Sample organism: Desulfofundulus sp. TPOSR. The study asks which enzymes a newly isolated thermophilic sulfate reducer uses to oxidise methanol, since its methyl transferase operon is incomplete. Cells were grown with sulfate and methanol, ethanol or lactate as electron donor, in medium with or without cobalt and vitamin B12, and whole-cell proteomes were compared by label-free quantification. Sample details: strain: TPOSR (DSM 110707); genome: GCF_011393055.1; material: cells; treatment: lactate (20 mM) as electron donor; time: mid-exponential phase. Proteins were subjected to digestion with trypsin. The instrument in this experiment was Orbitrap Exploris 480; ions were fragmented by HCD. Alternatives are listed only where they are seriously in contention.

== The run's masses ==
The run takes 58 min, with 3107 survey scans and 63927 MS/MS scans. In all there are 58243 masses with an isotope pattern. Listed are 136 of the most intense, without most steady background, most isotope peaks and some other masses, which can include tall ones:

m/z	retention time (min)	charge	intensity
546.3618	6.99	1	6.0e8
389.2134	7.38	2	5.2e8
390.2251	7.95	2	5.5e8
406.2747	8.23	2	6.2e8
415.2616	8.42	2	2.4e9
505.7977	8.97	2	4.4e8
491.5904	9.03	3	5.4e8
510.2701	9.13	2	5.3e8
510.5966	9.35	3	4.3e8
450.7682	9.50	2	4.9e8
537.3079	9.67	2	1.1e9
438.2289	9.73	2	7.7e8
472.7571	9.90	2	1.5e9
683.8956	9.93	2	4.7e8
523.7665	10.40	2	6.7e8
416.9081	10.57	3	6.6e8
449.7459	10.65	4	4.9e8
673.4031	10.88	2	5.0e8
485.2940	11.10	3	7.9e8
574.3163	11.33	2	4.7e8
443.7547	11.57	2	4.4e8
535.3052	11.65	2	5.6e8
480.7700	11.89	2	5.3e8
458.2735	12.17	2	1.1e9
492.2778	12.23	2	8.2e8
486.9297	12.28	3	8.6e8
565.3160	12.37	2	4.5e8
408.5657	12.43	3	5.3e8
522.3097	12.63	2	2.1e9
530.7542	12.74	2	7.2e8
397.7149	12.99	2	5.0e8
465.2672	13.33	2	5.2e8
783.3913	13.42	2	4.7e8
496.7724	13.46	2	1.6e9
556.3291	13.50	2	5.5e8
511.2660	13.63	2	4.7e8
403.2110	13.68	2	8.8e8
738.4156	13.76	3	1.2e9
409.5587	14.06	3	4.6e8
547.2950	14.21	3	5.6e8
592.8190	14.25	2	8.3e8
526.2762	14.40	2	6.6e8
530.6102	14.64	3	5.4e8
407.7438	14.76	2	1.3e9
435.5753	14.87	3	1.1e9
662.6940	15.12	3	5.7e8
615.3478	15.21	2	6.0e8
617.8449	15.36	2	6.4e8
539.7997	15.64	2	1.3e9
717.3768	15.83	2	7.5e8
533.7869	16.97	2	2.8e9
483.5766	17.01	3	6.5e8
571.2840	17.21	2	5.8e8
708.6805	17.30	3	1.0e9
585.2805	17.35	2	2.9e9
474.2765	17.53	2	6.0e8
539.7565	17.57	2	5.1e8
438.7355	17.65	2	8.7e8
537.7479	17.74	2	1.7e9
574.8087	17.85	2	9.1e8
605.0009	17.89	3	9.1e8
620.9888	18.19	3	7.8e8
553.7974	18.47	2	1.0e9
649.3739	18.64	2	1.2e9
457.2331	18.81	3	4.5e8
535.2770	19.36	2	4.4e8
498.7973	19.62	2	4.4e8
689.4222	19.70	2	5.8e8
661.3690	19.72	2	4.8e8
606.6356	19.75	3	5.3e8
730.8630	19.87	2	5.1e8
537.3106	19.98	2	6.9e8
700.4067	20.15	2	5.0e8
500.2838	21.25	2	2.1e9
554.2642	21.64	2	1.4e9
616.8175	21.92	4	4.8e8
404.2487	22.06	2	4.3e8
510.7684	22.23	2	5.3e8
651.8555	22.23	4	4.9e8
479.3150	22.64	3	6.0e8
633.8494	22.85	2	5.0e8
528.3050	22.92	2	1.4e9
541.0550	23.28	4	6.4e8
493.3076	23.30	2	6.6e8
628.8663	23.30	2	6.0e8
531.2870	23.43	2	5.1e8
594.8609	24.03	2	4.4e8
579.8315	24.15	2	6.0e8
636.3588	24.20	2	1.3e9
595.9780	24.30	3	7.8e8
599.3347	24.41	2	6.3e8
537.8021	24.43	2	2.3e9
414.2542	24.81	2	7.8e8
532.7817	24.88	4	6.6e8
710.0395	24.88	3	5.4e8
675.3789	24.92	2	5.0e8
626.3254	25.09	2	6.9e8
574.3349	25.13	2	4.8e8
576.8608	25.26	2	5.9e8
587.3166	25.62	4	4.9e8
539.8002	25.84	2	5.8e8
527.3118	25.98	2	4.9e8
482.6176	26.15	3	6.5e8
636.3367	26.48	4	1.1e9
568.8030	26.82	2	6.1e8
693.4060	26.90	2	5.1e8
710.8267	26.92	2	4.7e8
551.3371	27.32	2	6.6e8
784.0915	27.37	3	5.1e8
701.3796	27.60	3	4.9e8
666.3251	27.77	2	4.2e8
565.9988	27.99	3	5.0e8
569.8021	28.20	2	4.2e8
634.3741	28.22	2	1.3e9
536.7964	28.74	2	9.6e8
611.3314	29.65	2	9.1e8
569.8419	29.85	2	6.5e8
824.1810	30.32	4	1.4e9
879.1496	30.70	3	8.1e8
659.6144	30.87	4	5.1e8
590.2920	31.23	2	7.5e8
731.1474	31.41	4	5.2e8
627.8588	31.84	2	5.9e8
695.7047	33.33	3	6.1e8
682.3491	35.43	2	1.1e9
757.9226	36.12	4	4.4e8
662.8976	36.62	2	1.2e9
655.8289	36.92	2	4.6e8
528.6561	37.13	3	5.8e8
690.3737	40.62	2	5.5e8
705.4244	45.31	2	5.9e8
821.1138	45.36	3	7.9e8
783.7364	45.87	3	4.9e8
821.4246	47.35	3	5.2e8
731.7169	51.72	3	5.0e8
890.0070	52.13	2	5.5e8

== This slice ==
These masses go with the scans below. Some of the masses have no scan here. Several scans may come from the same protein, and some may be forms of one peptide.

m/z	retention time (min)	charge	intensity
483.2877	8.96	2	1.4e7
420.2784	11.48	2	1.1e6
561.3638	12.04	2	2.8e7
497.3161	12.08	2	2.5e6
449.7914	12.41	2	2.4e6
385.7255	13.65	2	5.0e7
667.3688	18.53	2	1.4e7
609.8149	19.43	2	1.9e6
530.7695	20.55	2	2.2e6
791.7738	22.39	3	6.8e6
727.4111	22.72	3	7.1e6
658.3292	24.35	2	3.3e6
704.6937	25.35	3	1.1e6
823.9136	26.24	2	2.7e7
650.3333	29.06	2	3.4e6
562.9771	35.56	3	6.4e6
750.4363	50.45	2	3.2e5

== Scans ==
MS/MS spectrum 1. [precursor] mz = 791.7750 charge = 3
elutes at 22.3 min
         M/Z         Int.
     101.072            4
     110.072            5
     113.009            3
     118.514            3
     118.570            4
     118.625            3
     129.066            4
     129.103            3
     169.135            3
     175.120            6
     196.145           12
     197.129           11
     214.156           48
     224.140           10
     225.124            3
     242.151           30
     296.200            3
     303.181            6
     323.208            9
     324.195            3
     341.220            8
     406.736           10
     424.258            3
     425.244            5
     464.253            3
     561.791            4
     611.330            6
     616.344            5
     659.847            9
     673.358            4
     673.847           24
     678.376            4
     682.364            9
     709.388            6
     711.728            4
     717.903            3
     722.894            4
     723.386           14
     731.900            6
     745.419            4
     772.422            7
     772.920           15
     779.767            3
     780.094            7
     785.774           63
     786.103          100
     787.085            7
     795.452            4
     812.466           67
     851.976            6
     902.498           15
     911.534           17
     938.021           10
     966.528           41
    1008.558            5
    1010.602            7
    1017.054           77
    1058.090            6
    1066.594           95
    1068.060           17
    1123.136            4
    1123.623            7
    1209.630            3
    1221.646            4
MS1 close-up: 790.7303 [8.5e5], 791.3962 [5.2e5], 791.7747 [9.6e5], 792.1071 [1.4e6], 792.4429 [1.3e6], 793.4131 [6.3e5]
Identified fragments: y1 +R = 175.120; y3 +GA = 303.181; y6 +ALE = 616.344; y8 +PV = 812.466; y8²⁺ = 406.736; y9 +V = 911.534; y10 +V = 1010.602; y14²⁺ = 745.419; y16²⁺ +NV = 851.976; y17²⁺ +T = 902.498; y18²⁺ +A = 938.021; y19²⁺ +G = 966.528; y20²⁺ +T = 1017.054; y20³⁺ = 678.376; y21²⁺ +V = 1066.594; y22²⁺ +I = 1123.136; b2 +QI = 242.151; b3 +V = 341.220; b13²⁺ = 682.364; b14²⁺ +V = 731.900; b2-H2O = 224.140; b2-NH3 = 225.124; b3-H2O = 323.208; b3-NH3 = 324.195; b4-H2O = 424.258; b4-NH3 = 425.244; b12-NH3 = 1209.630; b13-H2O²⁺ = 673.358; b13-NH3²⁺ = 673.847; b14-H2O²⁺ = 722.894; b14-NH3²⁺ = 723.386; b15-H2O²⁺ = 772.422; b15-NH3²⁺ = 772.920; a1 = 101.072; a2 = 214.156; precursor-H2O³⁺ = 785.774; precursor-NH3³⁺ = 786.103; internal GA = 129.066; internal VP-CO = 169.135; internal VP = 197.129; internal VVP = 296.200; imm(H) = 110.072
Suggested sequence: QIVTGATNVREGHVVPVALEGAR (0.99)
From: Phenylalanine--tRNA ligase beta subunit (pheT, A0A1M6F6K9, Desulfofundulus thermosubterraneus)

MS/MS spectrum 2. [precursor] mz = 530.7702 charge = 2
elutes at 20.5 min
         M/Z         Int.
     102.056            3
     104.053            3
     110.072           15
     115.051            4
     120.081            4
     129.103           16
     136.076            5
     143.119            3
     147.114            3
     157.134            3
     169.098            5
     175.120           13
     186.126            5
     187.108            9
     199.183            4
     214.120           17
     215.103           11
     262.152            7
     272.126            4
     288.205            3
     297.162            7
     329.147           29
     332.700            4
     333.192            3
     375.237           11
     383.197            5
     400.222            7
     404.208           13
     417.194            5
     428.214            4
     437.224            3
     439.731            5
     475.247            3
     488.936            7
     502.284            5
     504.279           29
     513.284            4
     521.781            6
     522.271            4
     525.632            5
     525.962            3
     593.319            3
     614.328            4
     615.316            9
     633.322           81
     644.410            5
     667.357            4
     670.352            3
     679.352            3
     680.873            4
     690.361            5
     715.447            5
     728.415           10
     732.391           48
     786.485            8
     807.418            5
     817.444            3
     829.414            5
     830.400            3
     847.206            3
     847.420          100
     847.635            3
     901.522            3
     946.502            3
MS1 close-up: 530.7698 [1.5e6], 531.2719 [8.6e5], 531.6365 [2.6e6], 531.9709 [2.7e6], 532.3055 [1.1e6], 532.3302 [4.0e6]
Identified fragments: y1 +R = 175.120; y2 +S = 262.152; y3 +L = 375.237; y4 +E = 504.279; y5 +E = 633.322; y6 +V = 732.391; y7 +D = 847.420; b2 +GG = 115.051; b3 +V = 214.120; b4 +D = 329.147; b5 +V = 428.214; y5-H2O = 615.316; y7-H2O = 829.414; y7-NH3 = 830.400; a3 = 186.126; a5 = 400.222; internal VD-CO = 187.108; internal VD = 215.103; internal GVD = 272.126; imm(E) = 102.056
Suggested sequence: GGVDVEELSR (0.99)
From: Citryl-CoA synthetase large subunit (SAMN02745219_00433, A0A1M6BKV7, Desulfofundulus thermosubterraneus)
Probably co-isolated: HGRLEVDAALDRLK (3+, m/z 531.64): y1 = 147.114; b5 = 593.319; y5 = 644.410; y6 = 715.447; y7 = 786.485; b7 = 807.418

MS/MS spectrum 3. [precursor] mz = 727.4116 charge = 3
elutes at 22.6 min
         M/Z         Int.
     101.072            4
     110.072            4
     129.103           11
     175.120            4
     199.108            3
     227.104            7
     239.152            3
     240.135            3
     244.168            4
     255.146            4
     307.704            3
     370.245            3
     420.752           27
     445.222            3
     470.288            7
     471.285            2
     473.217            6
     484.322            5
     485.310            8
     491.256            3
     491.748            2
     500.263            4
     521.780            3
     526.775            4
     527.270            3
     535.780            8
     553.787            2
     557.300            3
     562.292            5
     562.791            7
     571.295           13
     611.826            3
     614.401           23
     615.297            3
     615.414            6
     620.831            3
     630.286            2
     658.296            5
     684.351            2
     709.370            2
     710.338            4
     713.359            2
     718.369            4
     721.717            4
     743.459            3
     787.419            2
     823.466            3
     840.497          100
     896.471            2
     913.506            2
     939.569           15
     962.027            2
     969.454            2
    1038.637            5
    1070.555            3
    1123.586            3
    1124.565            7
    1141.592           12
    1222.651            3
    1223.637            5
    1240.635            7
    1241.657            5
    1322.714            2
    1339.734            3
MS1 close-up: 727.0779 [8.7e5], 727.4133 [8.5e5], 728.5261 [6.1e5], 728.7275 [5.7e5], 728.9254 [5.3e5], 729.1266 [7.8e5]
Identified fragments: y1 +R = 175.120; y5 = 614.401; y5²⁺ = 307.704; y6 +T[Formyl] = 743.459; y7 +P = 840.497; y7²⁺ = 420.752; y8 +V = 939.569; y8²⁺ = 470.288; y9 +V = 1038.637; b12 = 1241.657; y3-NH3 = 370.245; y7-NH3 = 823.466; b11-H2O = 1124.565; b11-H2O²⁺ = 562.791; b12-H2O = 1223.637; b13-H2O = 1322.714; internal PT[Formyl]-CO = 199.108; internal PT[Formyl] = 227.104; imm(Q) = 101.072
Suggested sequence: AEGALQALKEMVVPT[Formyl]ARVLR (0.35)
From: HAD-IC family P-type ATPase (GFC01_12985, A0A6N7ISV2, Desulfofundulus thermobenzoicus), if the peptide is right

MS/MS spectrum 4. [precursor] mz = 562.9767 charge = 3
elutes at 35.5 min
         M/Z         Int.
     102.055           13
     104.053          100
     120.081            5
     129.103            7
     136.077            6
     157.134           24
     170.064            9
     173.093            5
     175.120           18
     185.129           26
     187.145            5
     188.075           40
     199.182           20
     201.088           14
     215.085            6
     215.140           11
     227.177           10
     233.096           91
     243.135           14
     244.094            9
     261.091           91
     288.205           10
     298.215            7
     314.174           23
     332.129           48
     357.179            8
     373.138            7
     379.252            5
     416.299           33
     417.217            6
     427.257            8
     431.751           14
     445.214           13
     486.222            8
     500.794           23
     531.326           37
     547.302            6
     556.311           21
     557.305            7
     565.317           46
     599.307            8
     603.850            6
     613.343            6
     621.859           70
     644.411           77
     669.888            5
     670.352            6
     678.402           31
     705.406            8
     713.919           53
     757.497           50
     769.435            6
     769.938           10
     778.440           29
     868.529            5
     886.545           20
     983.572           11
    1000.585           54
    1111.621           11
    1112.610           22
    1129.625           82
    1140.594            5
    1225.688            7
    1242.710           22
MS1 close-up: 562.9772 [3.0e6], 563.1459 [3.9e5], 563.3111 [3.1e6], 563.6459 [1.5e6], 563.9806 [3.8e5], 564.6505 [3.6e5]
Identified fragments: no assignments
Suggested sequence: no peptide assigned

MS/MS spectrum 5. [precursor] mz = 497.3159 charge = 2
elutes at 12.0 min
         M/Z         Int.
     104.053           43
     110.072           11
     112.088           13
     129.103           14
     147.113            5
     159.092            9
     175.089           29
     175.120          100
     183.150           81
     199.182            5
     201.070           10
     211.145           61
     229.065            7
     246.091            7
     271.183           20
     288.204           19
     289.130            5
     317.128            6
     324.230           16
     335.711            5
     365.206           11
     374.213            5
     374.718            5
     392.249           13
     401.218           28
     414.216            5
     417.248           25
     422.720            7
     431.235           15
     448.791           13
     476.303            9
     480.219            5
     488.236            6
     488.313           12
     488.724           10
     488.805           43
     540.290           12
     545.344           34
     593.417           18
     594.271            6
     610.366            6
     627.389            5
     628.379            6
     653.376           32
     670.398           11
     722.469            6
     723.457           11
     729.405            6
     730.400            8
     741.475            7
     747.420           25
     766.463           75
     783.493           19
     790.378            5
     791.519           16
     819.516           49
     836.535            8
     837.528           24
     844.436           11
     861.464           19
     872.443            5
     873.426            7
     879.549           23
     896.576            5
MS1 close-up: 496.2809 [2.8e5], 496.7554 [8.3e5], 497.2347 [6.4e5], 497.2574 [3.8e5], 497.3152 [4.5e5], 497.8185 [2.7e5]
Identified fragments: y1 +R = 175.120; y3 +PE = 401.218; y5 +LR = 670.398; y5²⁺ = 335.711; y6 +I = 783.493; y6²⁺ = 392.249; y7 +I = 896.576; y7²⁺ = 448.791; b2 +PI = 211.145; b3 +I = 324.230; b5 +LR = 593.417; b7 +PE = 819.516; y4-NH3 = 540.290; y5-NH3 = 653.376; y6-NH3 = 766.463; y7-NH3 = 879.549; b5-H2O²⁺ = 288.204; a2 = 183.150; a7 = 791.519; precursor-H2O²⁺ = 488.313; precursor-NH3²⁺ = 488.805; imm(R-NH3) = 112.088
Suggested sequence: PIILRPER (0.95)
From: Phenylalanine--tRNA ligase beta subunit (pheT, A0A1M6F6K9, Desulfofundulus thermosubterraneus)

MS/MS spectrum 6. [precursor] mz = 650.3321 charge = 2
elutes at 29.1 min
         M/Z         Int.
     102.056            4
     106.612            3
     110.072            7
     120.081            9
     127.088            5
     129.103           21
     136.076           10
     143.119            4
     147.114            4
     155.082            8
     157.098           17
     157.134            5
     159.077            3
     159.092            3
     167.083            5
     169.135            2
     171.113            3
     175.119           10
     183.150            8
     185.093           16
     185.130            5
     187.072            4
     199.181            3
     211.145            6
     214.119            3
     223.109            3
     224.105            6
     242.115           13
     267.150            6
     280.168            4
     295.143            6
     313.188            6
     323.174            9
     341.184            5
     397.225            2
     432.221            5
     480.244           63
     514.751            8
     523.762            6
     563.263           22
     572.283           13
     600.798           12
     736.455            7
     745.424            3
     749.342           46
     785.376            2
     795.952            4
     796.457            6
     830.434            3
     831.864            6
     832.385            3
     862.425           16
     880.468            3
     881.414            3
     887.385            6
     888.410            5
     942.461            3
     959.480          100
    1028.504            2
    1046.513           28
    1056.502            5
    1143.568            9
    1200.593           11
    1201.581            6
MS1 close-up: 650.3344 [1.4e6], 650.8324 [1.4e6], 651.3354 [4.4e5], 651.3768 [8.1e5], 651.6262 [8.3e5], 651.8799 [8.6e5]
Identified fragments: y1 +R = 175.119; y3 +QE = 432.221; y4 +M = 563.263; y5 +W = 749.342; y6 +L = 862.425; y7 +P = 959.480; y7²⁺ = 480.244; y8 +S = 1046.513; y8²⁺ = 523.762; y9 +P = 1143.568; y9²⁺ = 572.283; y10 +G = 1200.593; y10²⁺ = 600.798; b2 +VG = 157.098; b4 +PS = 341.184; y7-NH3 = 942.461; y8-H2O = 1028.504; y8-H2O²⁺ = 514.751; b4-H2O = 323.174; a2 = 129.103; a4 = 313.188; internal GP-CO = 127.088; internal GP = 155.082; internal PS-H2O = 167.083; internal PL-CO = 183.150; internal PS = 185.093; internal PL = 211.145; internal GPS-H2O = 224.105; internal GPS = 242.115; internal PLW = 397.225; imm(E) = 102.056; imm(W) = 159.092
Suggested sequence: VGPSPLWMQER (0.99)
From: Phenylalanine--tRNA ligase beta subunit (pheT, A0A1M6F6K9, Desulfofundulus thermosubterraneus)

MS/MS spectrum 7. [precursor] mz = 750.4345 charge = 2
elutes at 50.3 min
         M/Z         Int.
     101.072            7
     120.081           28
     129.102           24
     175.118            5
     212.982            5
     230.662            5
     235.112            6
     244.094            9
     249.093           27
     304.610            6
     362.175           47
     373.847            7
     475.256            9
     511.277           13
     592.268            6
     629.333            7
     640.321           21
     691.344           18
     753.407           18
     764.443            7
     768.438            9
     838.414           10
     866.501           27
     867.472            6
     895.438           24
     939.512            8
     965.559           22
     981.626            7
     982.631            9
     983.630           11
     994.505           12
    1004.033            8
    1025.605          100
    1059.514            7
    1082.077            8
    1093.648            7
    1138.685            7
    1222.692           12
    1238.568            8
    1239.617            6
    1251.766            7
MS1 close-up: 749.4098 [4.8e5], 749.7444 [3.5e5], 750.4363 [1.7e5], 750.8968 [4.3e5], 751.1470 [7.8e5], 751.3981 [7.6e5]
Identified fragments: y1 +R = 175.118; y9 = 1025.605; y10 +L = 1138.685; y11 +L = 1251.766; b2 +TM[Oxidation] = 249.093; b3 +L = 362.175; b4 +L = 475.256; b6 +PG = 629.333
Suggested sequence: TM[Oxidation]LLPGLLEVLER (0.90)
From: Phenylalanine--tRNA ligase beta subunit (pheT, A0A1M6F6K9, Desulfofundulus thermosubterraneus)

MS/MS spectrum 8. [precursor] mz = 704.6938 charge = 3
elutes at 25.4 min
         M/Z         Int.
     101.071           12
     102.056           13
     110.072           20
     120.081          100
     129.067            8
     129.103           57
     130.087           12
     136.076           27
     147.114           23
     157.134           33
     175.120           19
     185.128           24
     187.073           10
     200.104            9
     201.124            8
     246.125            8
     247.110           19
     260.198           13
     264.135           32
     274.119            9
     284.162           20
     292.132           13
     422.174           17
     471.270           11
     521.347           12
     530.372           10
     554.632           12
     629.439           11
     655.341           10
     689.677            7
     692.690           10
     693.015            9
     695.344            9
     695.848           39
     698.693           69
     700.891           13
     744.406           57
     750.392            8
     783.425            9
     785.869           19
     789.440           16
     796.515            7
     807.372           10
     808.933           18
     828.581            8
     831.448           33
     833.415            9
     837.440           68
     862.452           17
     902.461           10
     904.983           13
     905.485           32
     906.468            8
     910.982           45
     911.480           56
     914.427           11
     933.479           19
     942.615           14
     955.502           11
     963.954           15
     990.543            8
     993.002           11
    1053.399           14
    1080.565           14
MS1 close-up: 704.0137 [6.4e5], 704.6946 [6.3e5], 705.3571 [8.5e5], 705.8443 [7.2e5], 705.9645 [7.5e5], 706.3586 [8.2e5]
Identified fragments: y1 +K = 147.114; y2 +L = 260.198; y5 +KAA = 530.372; y6 +V = 629.439; y8 +AK = 828.581; y9 +N = 942.615; y10²⁺ +V = 521.347; y13²⁺ +DED = 700.891; y14²⁺ +S = 744.406; y15²⁺ +E = 808.933; y16²⁺ +G = 837.440; y17²⁺ +F = 910.982; b2 +QY = 292.132; y1-H2O = 129.103; y1-NH3 = 130.087; y17-NH3²⁺ = 902.461; b2-H2O = 274.119; b3-NH3 = 422.174; b9-H2O = 1053.399; a1 = 101.071; a2 = 264.135; precursor-H2O³⁺ = 698.693; internal AL-CO = 157.134; internal AL = 185.128; internal GE = 187.073; imm(E) = 102.056; imm(F) = 120.081; imm(Y) = 136.076; y17²⁺+i = 911.480
Suggested sequence: QYFGESDEDVNAKVKAALK (0.99)
From: Triosephosphate isomerase (tpiA, A0A1M6C4Q7, Desulfofundulus thermosubterraneus)

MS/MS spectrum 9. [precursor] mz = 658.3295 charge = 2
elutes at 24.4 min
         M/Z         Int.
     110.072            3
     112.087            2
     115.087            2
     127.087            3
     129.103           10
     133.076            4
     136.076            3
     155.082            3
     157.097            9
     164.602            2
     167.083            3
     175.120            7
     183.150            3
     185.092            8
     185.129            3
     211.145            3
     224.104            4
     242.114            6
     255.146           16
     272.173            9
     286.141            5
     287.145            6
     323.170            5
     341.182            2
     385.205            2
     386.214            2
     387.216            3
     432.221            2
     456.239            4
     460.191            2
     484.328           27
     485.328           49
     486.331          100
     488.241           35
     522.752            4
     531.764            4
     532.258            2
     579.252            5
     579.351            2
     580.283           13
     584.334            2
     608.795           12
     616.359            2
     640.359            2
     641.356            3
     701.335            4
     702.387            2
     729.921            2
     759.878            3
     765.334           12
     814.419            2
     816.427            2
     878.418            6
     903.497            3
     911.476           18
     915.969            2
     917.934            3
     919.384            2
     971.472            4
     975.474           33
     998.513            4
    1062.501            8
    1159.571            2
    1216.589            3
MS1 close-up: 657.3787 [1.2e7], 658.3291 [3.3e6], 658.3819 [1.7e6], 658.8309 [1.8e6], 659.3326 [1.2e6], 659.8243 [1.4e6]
Relative to scan 6, this peptide measures about 15.99 Da heavier. The peaks in common include scan 6's b2, b4, y1 and y3. Moved by the same mass, divided by the ion's charge: that scan's y4 to 579.252, y5 to 765.334, y6 to 878.418, y7 to 975.474, y7²⁺ to 488.241.
Identified fragments: y1 +R = 175.120; y3 +QE = 432.221; y4 +M[Oxidation] = 579.252; y5 +W = 765.334; y6 +L = 878.418; y7 +P = 975.474; y7²⁺ = 488.241; y8 +S = 1062.501; y8²⁺ = 531.764; y9 +P = 1159.571; y9²⁺ = 580.283; y10 +G = 1216.589; y10²⁺ = 608.795; b2 +VG = 157.097; b4 +PS = 341.182; y5-CH4SO = 701.335; y6-CH4SO = 814.419; y7-CH4SO = 911.476; y7-CH4SO²⁺ = 456.239; y8-CH4SO = 998.513; y8-H2O²⁺ = 522.752; b4-H2O = 323.170; a2 = 129.103; internal GPS-H2O = 224.104; internal GPS = 242.114; imm(R-NH3) = 112.087
Suggested sequence: VGPSPLWM[Oxidation]QER (0.99)
From: Phenylalanine--tRNA ligase beta subunit (pheT, A0A1M6F6K9, Desulfofundulus thermosubterraneus)

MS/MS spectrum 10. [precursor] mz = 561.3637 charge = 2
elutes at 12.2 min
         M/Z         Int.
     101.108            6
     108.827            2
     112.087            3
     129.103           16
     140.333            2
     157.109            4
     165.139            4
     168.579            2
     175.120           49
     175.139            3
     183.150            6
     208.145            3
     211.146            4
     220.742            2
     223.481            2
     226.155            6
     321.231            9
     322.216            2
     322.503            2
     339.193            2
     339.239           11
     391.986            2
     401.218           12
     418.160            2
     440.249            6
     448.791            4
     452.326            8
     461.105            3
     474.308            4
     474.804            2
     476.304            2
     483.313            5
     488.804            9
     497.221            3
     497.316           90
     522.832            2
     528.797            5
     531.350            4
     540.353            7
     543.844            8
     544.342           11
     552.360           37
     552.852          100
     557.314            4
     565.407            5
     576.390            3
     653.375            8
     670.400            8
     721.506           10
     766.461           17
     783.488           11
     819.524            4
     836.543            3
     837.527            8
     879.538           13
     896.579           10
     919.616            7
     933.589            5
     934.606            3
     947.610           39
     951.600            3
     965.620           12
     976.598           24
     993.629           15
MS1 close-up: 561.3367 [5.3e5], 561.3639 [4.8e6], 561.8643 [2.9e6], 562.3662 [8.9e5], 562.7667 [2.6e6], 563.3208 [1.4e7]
Relative to scan 5, the neutral mass is about 128.10 Da heavier. Shared peaks include scan 5's y1, y3, y5, y6, y7 and y7²⁺. Moved by the same mass: scan 5's b2 to 339.239 (b3 here), b3 to 452.326 (b4 here), b5 to 721.506 (b6 here), b7 to 947.610 (b8 here).
Identified fragments: y1 +R = 175.120; y3 +PE = 401.218; y4 +R = 557.314; y5 +L = 670.400; y6 +I = 783.488; y7 +I = 896.579; y7²⁺ = 448.791; y8 +P = 993.629; y8²⁺ = 497.316; b2 +KP = 226.155; b3 +I = 339.239; b4 +I = 452.326; b5 +L = 565.407; b6 +R = 721.506; b8 +PE = 947.610; b8²⁺ = 474.308; y1-H2O = 157.109; y5-NH3 = 653.375; y6-NH3 = 766.461; y7-NH3 = 879.538; y8-NH3 = 976.598; y8-NH3²⁺ = 488.804; b2-H2O = 208.145; b3-H2O = 321.231; b3-NH3 = 322.216; a1 = 101.108; a8 = 919.616; precursor-H2O²⁺ = 552.360; precursor-NH3²⁺ = 552.852; internal PI-CO = 183.150; internal PI = 211.146; imm(R-NH3) = 112.087
Suggested sequence: KPIILRPER (0.99)
From: Phenylalanine--tRNA ligase beta subunit (pheT, A0A1M6F6K9, Desulfofundulus thermosubterraneus)

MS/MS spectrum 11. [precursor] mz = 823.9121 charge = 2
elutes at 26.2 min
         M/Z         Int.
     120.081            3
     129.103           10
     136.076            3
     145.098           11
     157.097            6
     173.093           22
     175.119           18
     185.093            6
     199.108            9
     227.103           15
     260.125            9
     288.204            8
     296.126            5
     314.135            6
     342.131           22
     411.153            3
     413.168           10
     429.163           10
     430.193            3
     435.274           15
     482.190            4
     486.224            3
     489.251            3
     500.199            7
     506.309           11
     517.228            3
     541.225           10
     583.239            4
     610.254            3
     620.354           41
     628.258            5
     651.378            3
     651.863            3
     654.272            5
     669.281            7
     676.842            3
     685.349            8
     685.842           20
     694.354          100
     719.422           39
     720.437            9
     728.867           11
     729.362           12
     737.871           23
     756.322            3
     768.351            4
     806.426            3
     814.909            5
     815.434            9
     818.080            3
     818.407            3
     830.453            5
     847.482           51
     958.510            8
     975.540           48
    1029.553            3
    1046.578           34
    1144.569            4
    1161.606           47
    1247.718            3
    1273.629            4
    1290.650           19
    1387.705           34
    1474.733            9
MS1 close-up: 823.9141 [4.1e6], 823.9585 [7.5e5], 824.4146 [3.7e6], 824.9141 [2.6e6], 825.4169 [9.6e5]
Identified fragments: y1 +R = 175.119; y2 +I = 288.204; y3 +F = 435.274; y4 +A = 506.309; y5 +N = 620.354; y6 +V = 719.422; y7 +Q = 847.482; y8 +Q = 975.540; y9 +A = 1046.578; y10 +D = 1161.606; y11 +E = 1290.650; y12 +P = 1387.705; y12²⁺ = 694.354; y13 +S = 1474.733; y13²⁺ = 737.871; b2 +TA = 173.093; b3 +S = 260.125; b5 +PE = 486.224; y7-NH3 = 830.453; y8-NH3 = 958.510; y9-NH3 = 1029.553; y10-NH3 = 1144.569; y11-NH3 = 1273.629; y12-H2O²⁺ = 685.349; y12-NH3²⁺ = 685.842; y13-H2O²⁺ = 728.867; y13-NH3²⁺ = 729.362; b6-H2O = 583.239; b7-H2O = 654.272; a2 = 145.098; precursor-H2O²⁺ = 814.909; internal SP-CO = 157.097; internal SP = 185.093; internal PE-CO = 199.108; internal PE = 227.103; internal SPE-H2O = 296.126; internal SPE = 314.135; internal PED = 342.131; internal PEDA = 413.168; internal SPED = 429.163; internal PEDAQ = 541.225; imm(F) = 120.081
Suggested sequence: TASPEDAQQVNAFIR (0.99)
From: Triosephosphate isomerase (tpiA, A0A1M6C4Q7, Desulfofundulus thermosubterraneus)

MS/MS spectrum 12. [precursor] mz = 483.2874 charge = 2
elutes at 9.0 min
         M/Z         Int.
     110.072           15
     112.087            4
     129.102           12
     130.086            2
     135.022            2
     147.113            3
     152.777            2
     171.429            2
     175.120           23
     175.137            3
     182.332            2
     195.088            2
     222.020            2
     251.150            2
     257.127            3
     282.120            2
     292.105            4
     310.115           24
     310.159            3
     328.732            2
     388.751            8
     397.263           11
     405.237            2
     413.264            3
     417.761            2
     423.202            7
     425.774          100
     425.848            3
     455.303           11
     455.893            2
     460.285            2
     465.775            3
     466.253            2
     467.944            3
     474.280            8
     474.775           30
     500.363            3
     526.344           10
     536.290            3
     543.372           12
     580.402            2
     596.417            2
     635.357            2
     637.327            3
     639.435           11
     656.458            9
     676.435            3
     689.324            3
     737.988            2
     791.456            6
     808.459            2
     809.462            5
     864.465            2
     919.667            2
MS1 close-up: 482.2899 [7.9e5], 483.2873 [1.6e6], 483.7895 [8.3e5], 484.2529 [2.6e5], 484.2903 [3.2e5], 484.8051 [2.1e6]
Identified fragments: y1 +R = 175.120; y4 +IVR = 543.372; y5 +I = 656.458; y5²⁺ = 328.732; y6²⁺ +H = 397.263; y7²⁺ +G = 425.774; b3 +DGH = 310.115; b4 +I = 423.202; b5 +I = 536.290; b6 +V = 635.357; b7 +R = 791.456; y3-NH3 = 413.264; y4-NH3 = 526.344; y5-NH3 = 639.435; y6-NH3²⁺ = 388.751; b3-H2O = 292.105; a3 = 282.120; precursor-H2O²⁺ = 474.280; precursor-NH3²⁺ = 474.775; internal GH = 195.088; internal HI = 251.150; imm(H) = 110.072; imm(R-NH3) = 112.087
Suggested sequence: DGHIIVRR (0.99)
From: Phenylalanine--tRNA ligase beta subunit (pheT, A0A1M6F6K9, Desulfofundulus thermosubterraneus)

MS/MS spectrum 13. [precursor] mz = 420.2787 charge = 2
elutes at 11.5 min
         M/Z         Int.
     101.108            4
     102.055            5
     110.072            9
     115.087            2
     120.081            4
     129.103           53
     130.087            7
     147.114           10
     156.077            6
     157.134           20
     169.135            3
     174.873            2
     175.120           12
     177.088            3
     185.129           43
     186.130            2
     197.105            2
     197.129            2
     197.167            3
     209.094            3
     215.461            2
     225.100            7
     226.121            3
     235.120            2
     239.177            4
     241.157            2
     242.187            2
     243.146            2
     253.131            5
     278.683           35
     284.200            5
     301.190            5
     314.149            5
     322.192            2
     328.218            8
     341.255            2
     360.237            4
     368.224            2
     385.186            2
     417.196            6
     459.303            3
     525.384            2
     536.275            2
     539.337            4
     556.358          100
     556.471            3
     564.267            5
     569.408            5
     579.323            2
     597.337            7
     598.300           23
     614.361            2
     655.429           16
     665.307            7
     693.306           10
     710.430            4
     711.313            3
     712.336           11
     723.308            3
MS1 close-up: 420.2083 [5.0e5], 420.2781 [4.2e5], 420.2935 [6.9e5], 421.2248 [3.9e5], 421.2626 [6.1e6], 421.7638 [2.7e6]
Identified fragments: y1 +R = 175.120; y3 +GK = 360.237; y4 +V = 459.303; y5 +P = 556.358; y5²⁺ = 278.683; y6 +V = 655.429; y6²⁺ = 328.218; b2 +AL = 185.129; b3 +V = 284.200; y5-NH3 = 539.337; a2 = 157.134; internal VP-CO = 169.135; internal VP = 197.129; imm(K) = 101.108; b2+i = 186.130
Suggested sequence: ALVPVGKR (0.99)
From: Citryl-CoA synthetase large subunit (SAMN02745219_00433, A0A1M6BKV7, Desulfofundulus thermosubterraneus)

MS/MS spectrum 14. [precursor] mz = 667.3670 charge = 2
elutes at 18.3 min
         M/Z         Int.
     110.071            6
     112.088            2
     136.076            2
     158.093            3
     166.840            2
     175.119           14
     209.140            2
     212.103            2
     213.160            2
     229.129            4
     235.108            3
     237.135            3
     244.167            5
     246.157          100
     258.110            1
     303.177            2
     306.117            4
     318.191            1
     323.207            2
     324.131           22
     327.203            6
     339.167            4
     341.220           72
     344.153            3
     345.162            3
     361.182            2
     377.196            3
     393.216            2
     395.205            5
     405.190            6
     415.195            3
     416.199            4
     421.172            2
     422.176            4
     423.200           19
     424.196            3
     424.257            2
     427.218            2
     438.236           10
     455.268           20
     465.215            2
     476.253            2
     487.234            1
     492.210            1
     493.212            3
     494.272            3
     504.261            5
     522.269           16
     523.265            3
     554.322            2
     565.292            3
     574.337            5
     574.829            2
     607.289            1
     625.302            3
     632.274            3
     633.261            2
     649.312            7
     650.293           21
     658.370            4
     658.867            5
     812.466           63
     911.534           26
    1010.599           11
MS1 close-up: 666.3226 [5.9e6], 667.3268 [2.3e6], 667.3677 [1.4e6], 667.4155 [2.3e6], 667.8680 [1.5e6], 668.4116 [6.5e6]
Against scan 1, this peptide measures about 1039.58 Da lighter. Recurring here: scan 1's y1, y3, y8, y9 and y10.
Identified fragments: y1 +R = 175.119; y2 +A = 246.157; y3 +G = 303.177; y8 = 812.466; y9 +V = 911.534; y10 +V = 1010.599; y11²⁺ +H = 574.337; b3 +EGH = 324.131; b4 +V = 423.200; b5 +V = 522.269; y1-NH3 = 158.093; y2-NH3 = 229.129; y4-NH3 = 415.195; b3-H2O = 306.117; b4-H2O = 405.190; b5-H2O = 504.261; a4 = 395.205; a5 = 494.272; internal HV-CO = 209.140; internal HV = 237.135; internal EGA = 258.110; imm(H) = 110.071; imm(R-NH3) = 112.088
Suggested sequence: EGHVVPVALEGAR (0.99)
From: Phenylalanine--tRNA ligase beta subunit (pheT, A0A1M6F6K9, Desulfofundulus thermosubterraneus)

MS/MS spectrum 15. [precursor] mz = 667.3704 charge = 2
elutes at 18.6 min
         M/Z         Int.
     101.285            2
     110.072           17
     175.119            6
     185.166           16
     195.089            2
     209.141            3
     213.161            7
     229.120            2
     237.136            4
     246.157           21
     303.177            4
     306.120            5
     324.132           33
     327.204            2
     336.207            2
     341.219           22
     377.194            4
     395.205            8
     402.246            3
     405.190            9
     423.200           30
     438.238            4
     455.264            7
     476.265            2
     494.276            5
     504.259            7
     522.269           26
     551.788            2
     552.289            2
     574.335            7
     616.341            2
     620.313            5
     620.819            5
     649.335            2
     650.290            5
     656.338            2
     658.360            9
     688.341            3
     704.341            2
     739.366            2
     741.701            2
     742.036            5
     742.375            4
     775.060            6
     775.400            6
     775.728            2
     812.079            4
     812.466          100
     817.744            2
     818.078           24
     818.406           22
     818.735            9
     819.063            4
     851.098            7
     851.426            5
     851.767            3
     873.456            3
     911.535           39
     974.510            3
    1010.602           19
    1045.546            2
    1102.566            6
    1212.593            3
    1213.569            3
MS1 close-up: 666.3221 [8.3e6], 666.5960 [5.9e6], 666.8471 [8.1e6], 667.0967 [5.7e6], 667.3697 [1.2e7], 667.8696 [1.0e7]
Same precursor as scan 14 and at about the same time. Recurring here: scan 14's b5, y1, y2, y3, y8, y9, y10 and y11²⁺.
Identified fragments: y1 +R = 175.119; y2 +A = 246.157; y3 +G = 303.177; y6 +ALE = 616.341; y8 +PV = 812.466; y9 +V = 911.535; y10 +V = 1010.602; y11²⁺ +H = 574.335; b3 +EGH = 324.132; b4 +V = 423.200; b5 +V = 522.269; b3-H2O = 306.120; b4-H2O = 405.190; b5-H2O = 504.259; a4 = 395.205; a5 = 494.276; precursor-H2O²⁺ = 658.360; internal GH = 195.089; internal HV-CO = 209.141; internal HV = 237.136; internal HVV = 336.207; imm(H) = 110.072
Suggested sequence: EGHVVPVALEGAR (0.99)
From: Phenylalanine--tRNA ligase beta subunit (pheT, A0A1M6F6K9, Desulfofundulus thermosubterraneus)
Probably co-isolated: LVEVAEREGAEAVAHGATGKGNDQVR (4+, m/z 666.60): b2 = 213.161; y3 = 402.246; y6 = 688.341; y8 = 873.456; y9 = 974.510; y10 = 1045.546; y11 = 1102.566

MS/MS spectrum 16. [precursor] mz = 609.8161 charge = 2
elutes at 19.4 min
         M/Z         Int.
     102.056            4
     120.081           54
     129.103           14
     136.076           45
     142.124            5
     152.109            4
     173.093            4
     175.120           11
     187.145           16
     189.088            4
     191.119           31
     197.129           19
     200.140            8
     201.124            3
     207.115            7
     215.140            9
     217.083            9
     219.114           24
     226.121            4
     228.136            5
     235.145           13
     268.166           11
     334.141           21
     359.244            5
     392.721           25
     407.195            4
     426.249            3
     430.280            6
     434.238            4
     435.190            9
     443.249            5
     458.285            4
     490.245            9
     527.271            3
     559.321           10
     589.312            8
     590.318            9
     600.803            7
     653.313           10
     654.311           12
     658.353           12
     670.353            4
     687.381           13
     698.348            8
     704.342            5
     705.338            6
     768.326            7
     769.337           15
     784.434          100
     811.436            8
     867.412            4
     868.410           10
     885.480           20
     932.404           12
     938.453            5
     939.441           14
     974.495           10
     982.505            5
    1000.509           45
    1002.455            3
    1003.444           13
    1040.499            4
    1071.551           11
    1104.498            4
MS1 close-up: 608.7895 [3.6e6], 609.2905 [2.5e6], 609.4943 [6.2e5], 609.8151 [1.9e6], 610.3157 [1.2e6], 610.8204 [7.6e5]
Identified fragments: y1 +R = 175.120; y3 +AL = 359.244; y4 +A = 430.280; y5 +E = 559.321; y6 +Q = 687.381; y7 +P = 784.434; y7²⁺ = 392.721; y8 +T = 885.480; y8²⁺ = 443.249; y9 +D = 1000.509; y10 +A = 1071.551; b2 +FA = 219.114; b3 +D = 334.141; b4 +T = 435.190; y6-NH3 = 670.353; y8-H2O²⁺ = 434.238; y9-H2O = 982.505; y10-H2O²⁺ = 527.271; a2 = 191.119; a4 = 407.195; precursor-H2O²⁺ = 600.803; internal DT-CO = 189.088; internal DT = 217.083; internal PQ = 226.121; imm(E) = 102.056; imm(F) = 120.081
Suggested sequence: FADTPQEAALR (0.90)
From: Citryl-CoA synthetase large subunit (SAMN02745219_00433, A0A1M6BKV7, Desulfofundulus thermosubterraneus)

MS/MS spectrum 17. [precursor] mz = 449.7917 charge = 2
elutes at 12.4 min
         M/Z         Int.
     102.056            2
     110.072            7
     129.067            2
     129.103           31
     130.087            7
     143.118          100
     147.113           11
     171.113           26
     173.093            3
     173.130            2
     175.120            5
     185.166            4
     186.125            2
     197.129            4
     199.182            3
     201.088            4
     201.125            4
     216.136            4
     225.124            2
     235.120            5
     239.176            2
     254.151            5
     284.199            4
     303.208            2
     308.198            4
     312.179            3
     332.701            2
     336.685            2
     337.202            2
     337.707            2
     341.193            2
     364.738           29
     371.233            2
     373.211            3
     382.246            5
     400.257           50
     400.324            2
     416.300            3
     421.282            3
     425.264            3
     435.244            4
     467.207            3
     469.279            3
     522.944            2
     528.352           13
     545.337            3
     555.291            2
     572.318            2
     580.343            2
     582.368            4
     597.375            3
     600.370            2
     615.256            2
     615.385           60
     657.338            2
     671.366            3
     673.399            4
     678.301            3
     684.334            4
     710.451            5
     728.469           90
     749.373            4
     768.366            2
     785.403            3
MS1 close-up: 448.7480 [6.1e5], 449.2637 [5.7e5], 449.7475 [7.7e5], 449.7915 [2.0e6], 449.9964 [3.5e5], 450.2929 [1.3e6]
Identified fragments: y1 +K = 147.113; y3 +GV = 303.208; y4 +P = 400.257; y5 +K = 528.352; y6 +S = 615.385; y6²⁺ = 308.198; y7 +L = 728.469; y7²⁺ = 364.738; y8²⁺ +I = 421.282; b2 +GI = 171.113; b3 +L = 284.199; b4 +S = 371.233; y1-H2O = 129.103; y1-NH3 = 130.087; y4-H2O = 382.246; y6-H2O = 597.375; a2 = 143.118; internal LS-CO = 173.130; internal LS = 201.125; internal SK = 216.136; internal PGV = 254.151
Suggested sequence: GILSKPGVK (0.99)
From: Citryl-CoA synthetase large subunit (SAMN02745219_00433, A0A1M6BKV7, Desulfofundulus thermosubterraneus)

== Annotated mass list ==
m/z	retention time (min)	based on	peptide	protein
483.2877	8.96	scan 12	DGHIIVRR	pheT
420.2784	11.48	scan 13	ALVPVGKR	Citryl-CoA synthetase large subunit (A0A1M6BKV7)
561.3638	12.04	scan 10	KPIILRPER	pheT
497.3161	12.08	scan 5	PIILRPER	pheT
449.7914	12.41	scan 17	GILSKPGVK	Citryl-CoA synthetase large subunit (A0A1M6BKV7)
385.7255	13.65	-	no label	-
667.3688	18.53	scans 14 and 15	EGHVVPVALEGAR	pheT
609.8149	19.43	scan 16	FADTPQEAALR	Citryl-CoA synthetase large subunit (A0A1M6BKV7)
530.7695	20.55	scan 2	GGVDVEELSR	Citryl-CoA synthetase large subunit (A0A1M6BKV7)
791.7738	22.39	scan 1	QIVTGATNVREGHVVPVALEGAR	pheT
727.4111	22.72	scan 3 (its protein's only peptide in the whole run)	AEGALQALKEMVVPT[Formyl]ARVLR (only a guess)	HAD-IC family P-type ATPase (A0A6N7ISV2), if the peptide is right (rests on one peptide)
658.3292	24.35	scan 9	VGPSPLWM[Oxidation]QER	pheT
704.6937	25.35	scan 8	QYFGESDEDVNAKVKAALK	tpiA
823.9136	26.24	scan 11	TASPEDAQQVNAFIR	tpiA
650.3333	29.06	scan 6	VGPSPLWMQER	pheT
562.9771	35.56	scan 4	no label	-
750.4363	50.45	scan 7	TM[Oxidation]LLPGLLEVLER	pheT

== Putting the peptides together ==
- Scans 1, 5, 6, 7, 9, 10, 12, 14 and 15: 7 peptides of Phenylalanine--tRNA ligase beta subunit (pheT, A0A1M6F6K9, Desulfofundulus thermosubterraneus). These scans cover residues 76-98, 235-245, 282-289, 412-420 and 559-571 of its 808 residues.
- Scans 2, 13, 16 and 17: 4 peptides of Citryl-CoA synthetase large subunit (SAMN02745219_00433, A0A1M6BKV7, Desulfofundulus thermosubterraneus). These scans cover residues 47-54, 62-72, 122-131 and 312-320 of its 408 residues.
- Scans 8 and 11: 2 peptides of Triosephosphate isomerase (tpiA, A0A1M6C4Q7, Desulfofundulus thermosubterraneus). These scans cover residues 100-118 and 177-191 of its 253 residues.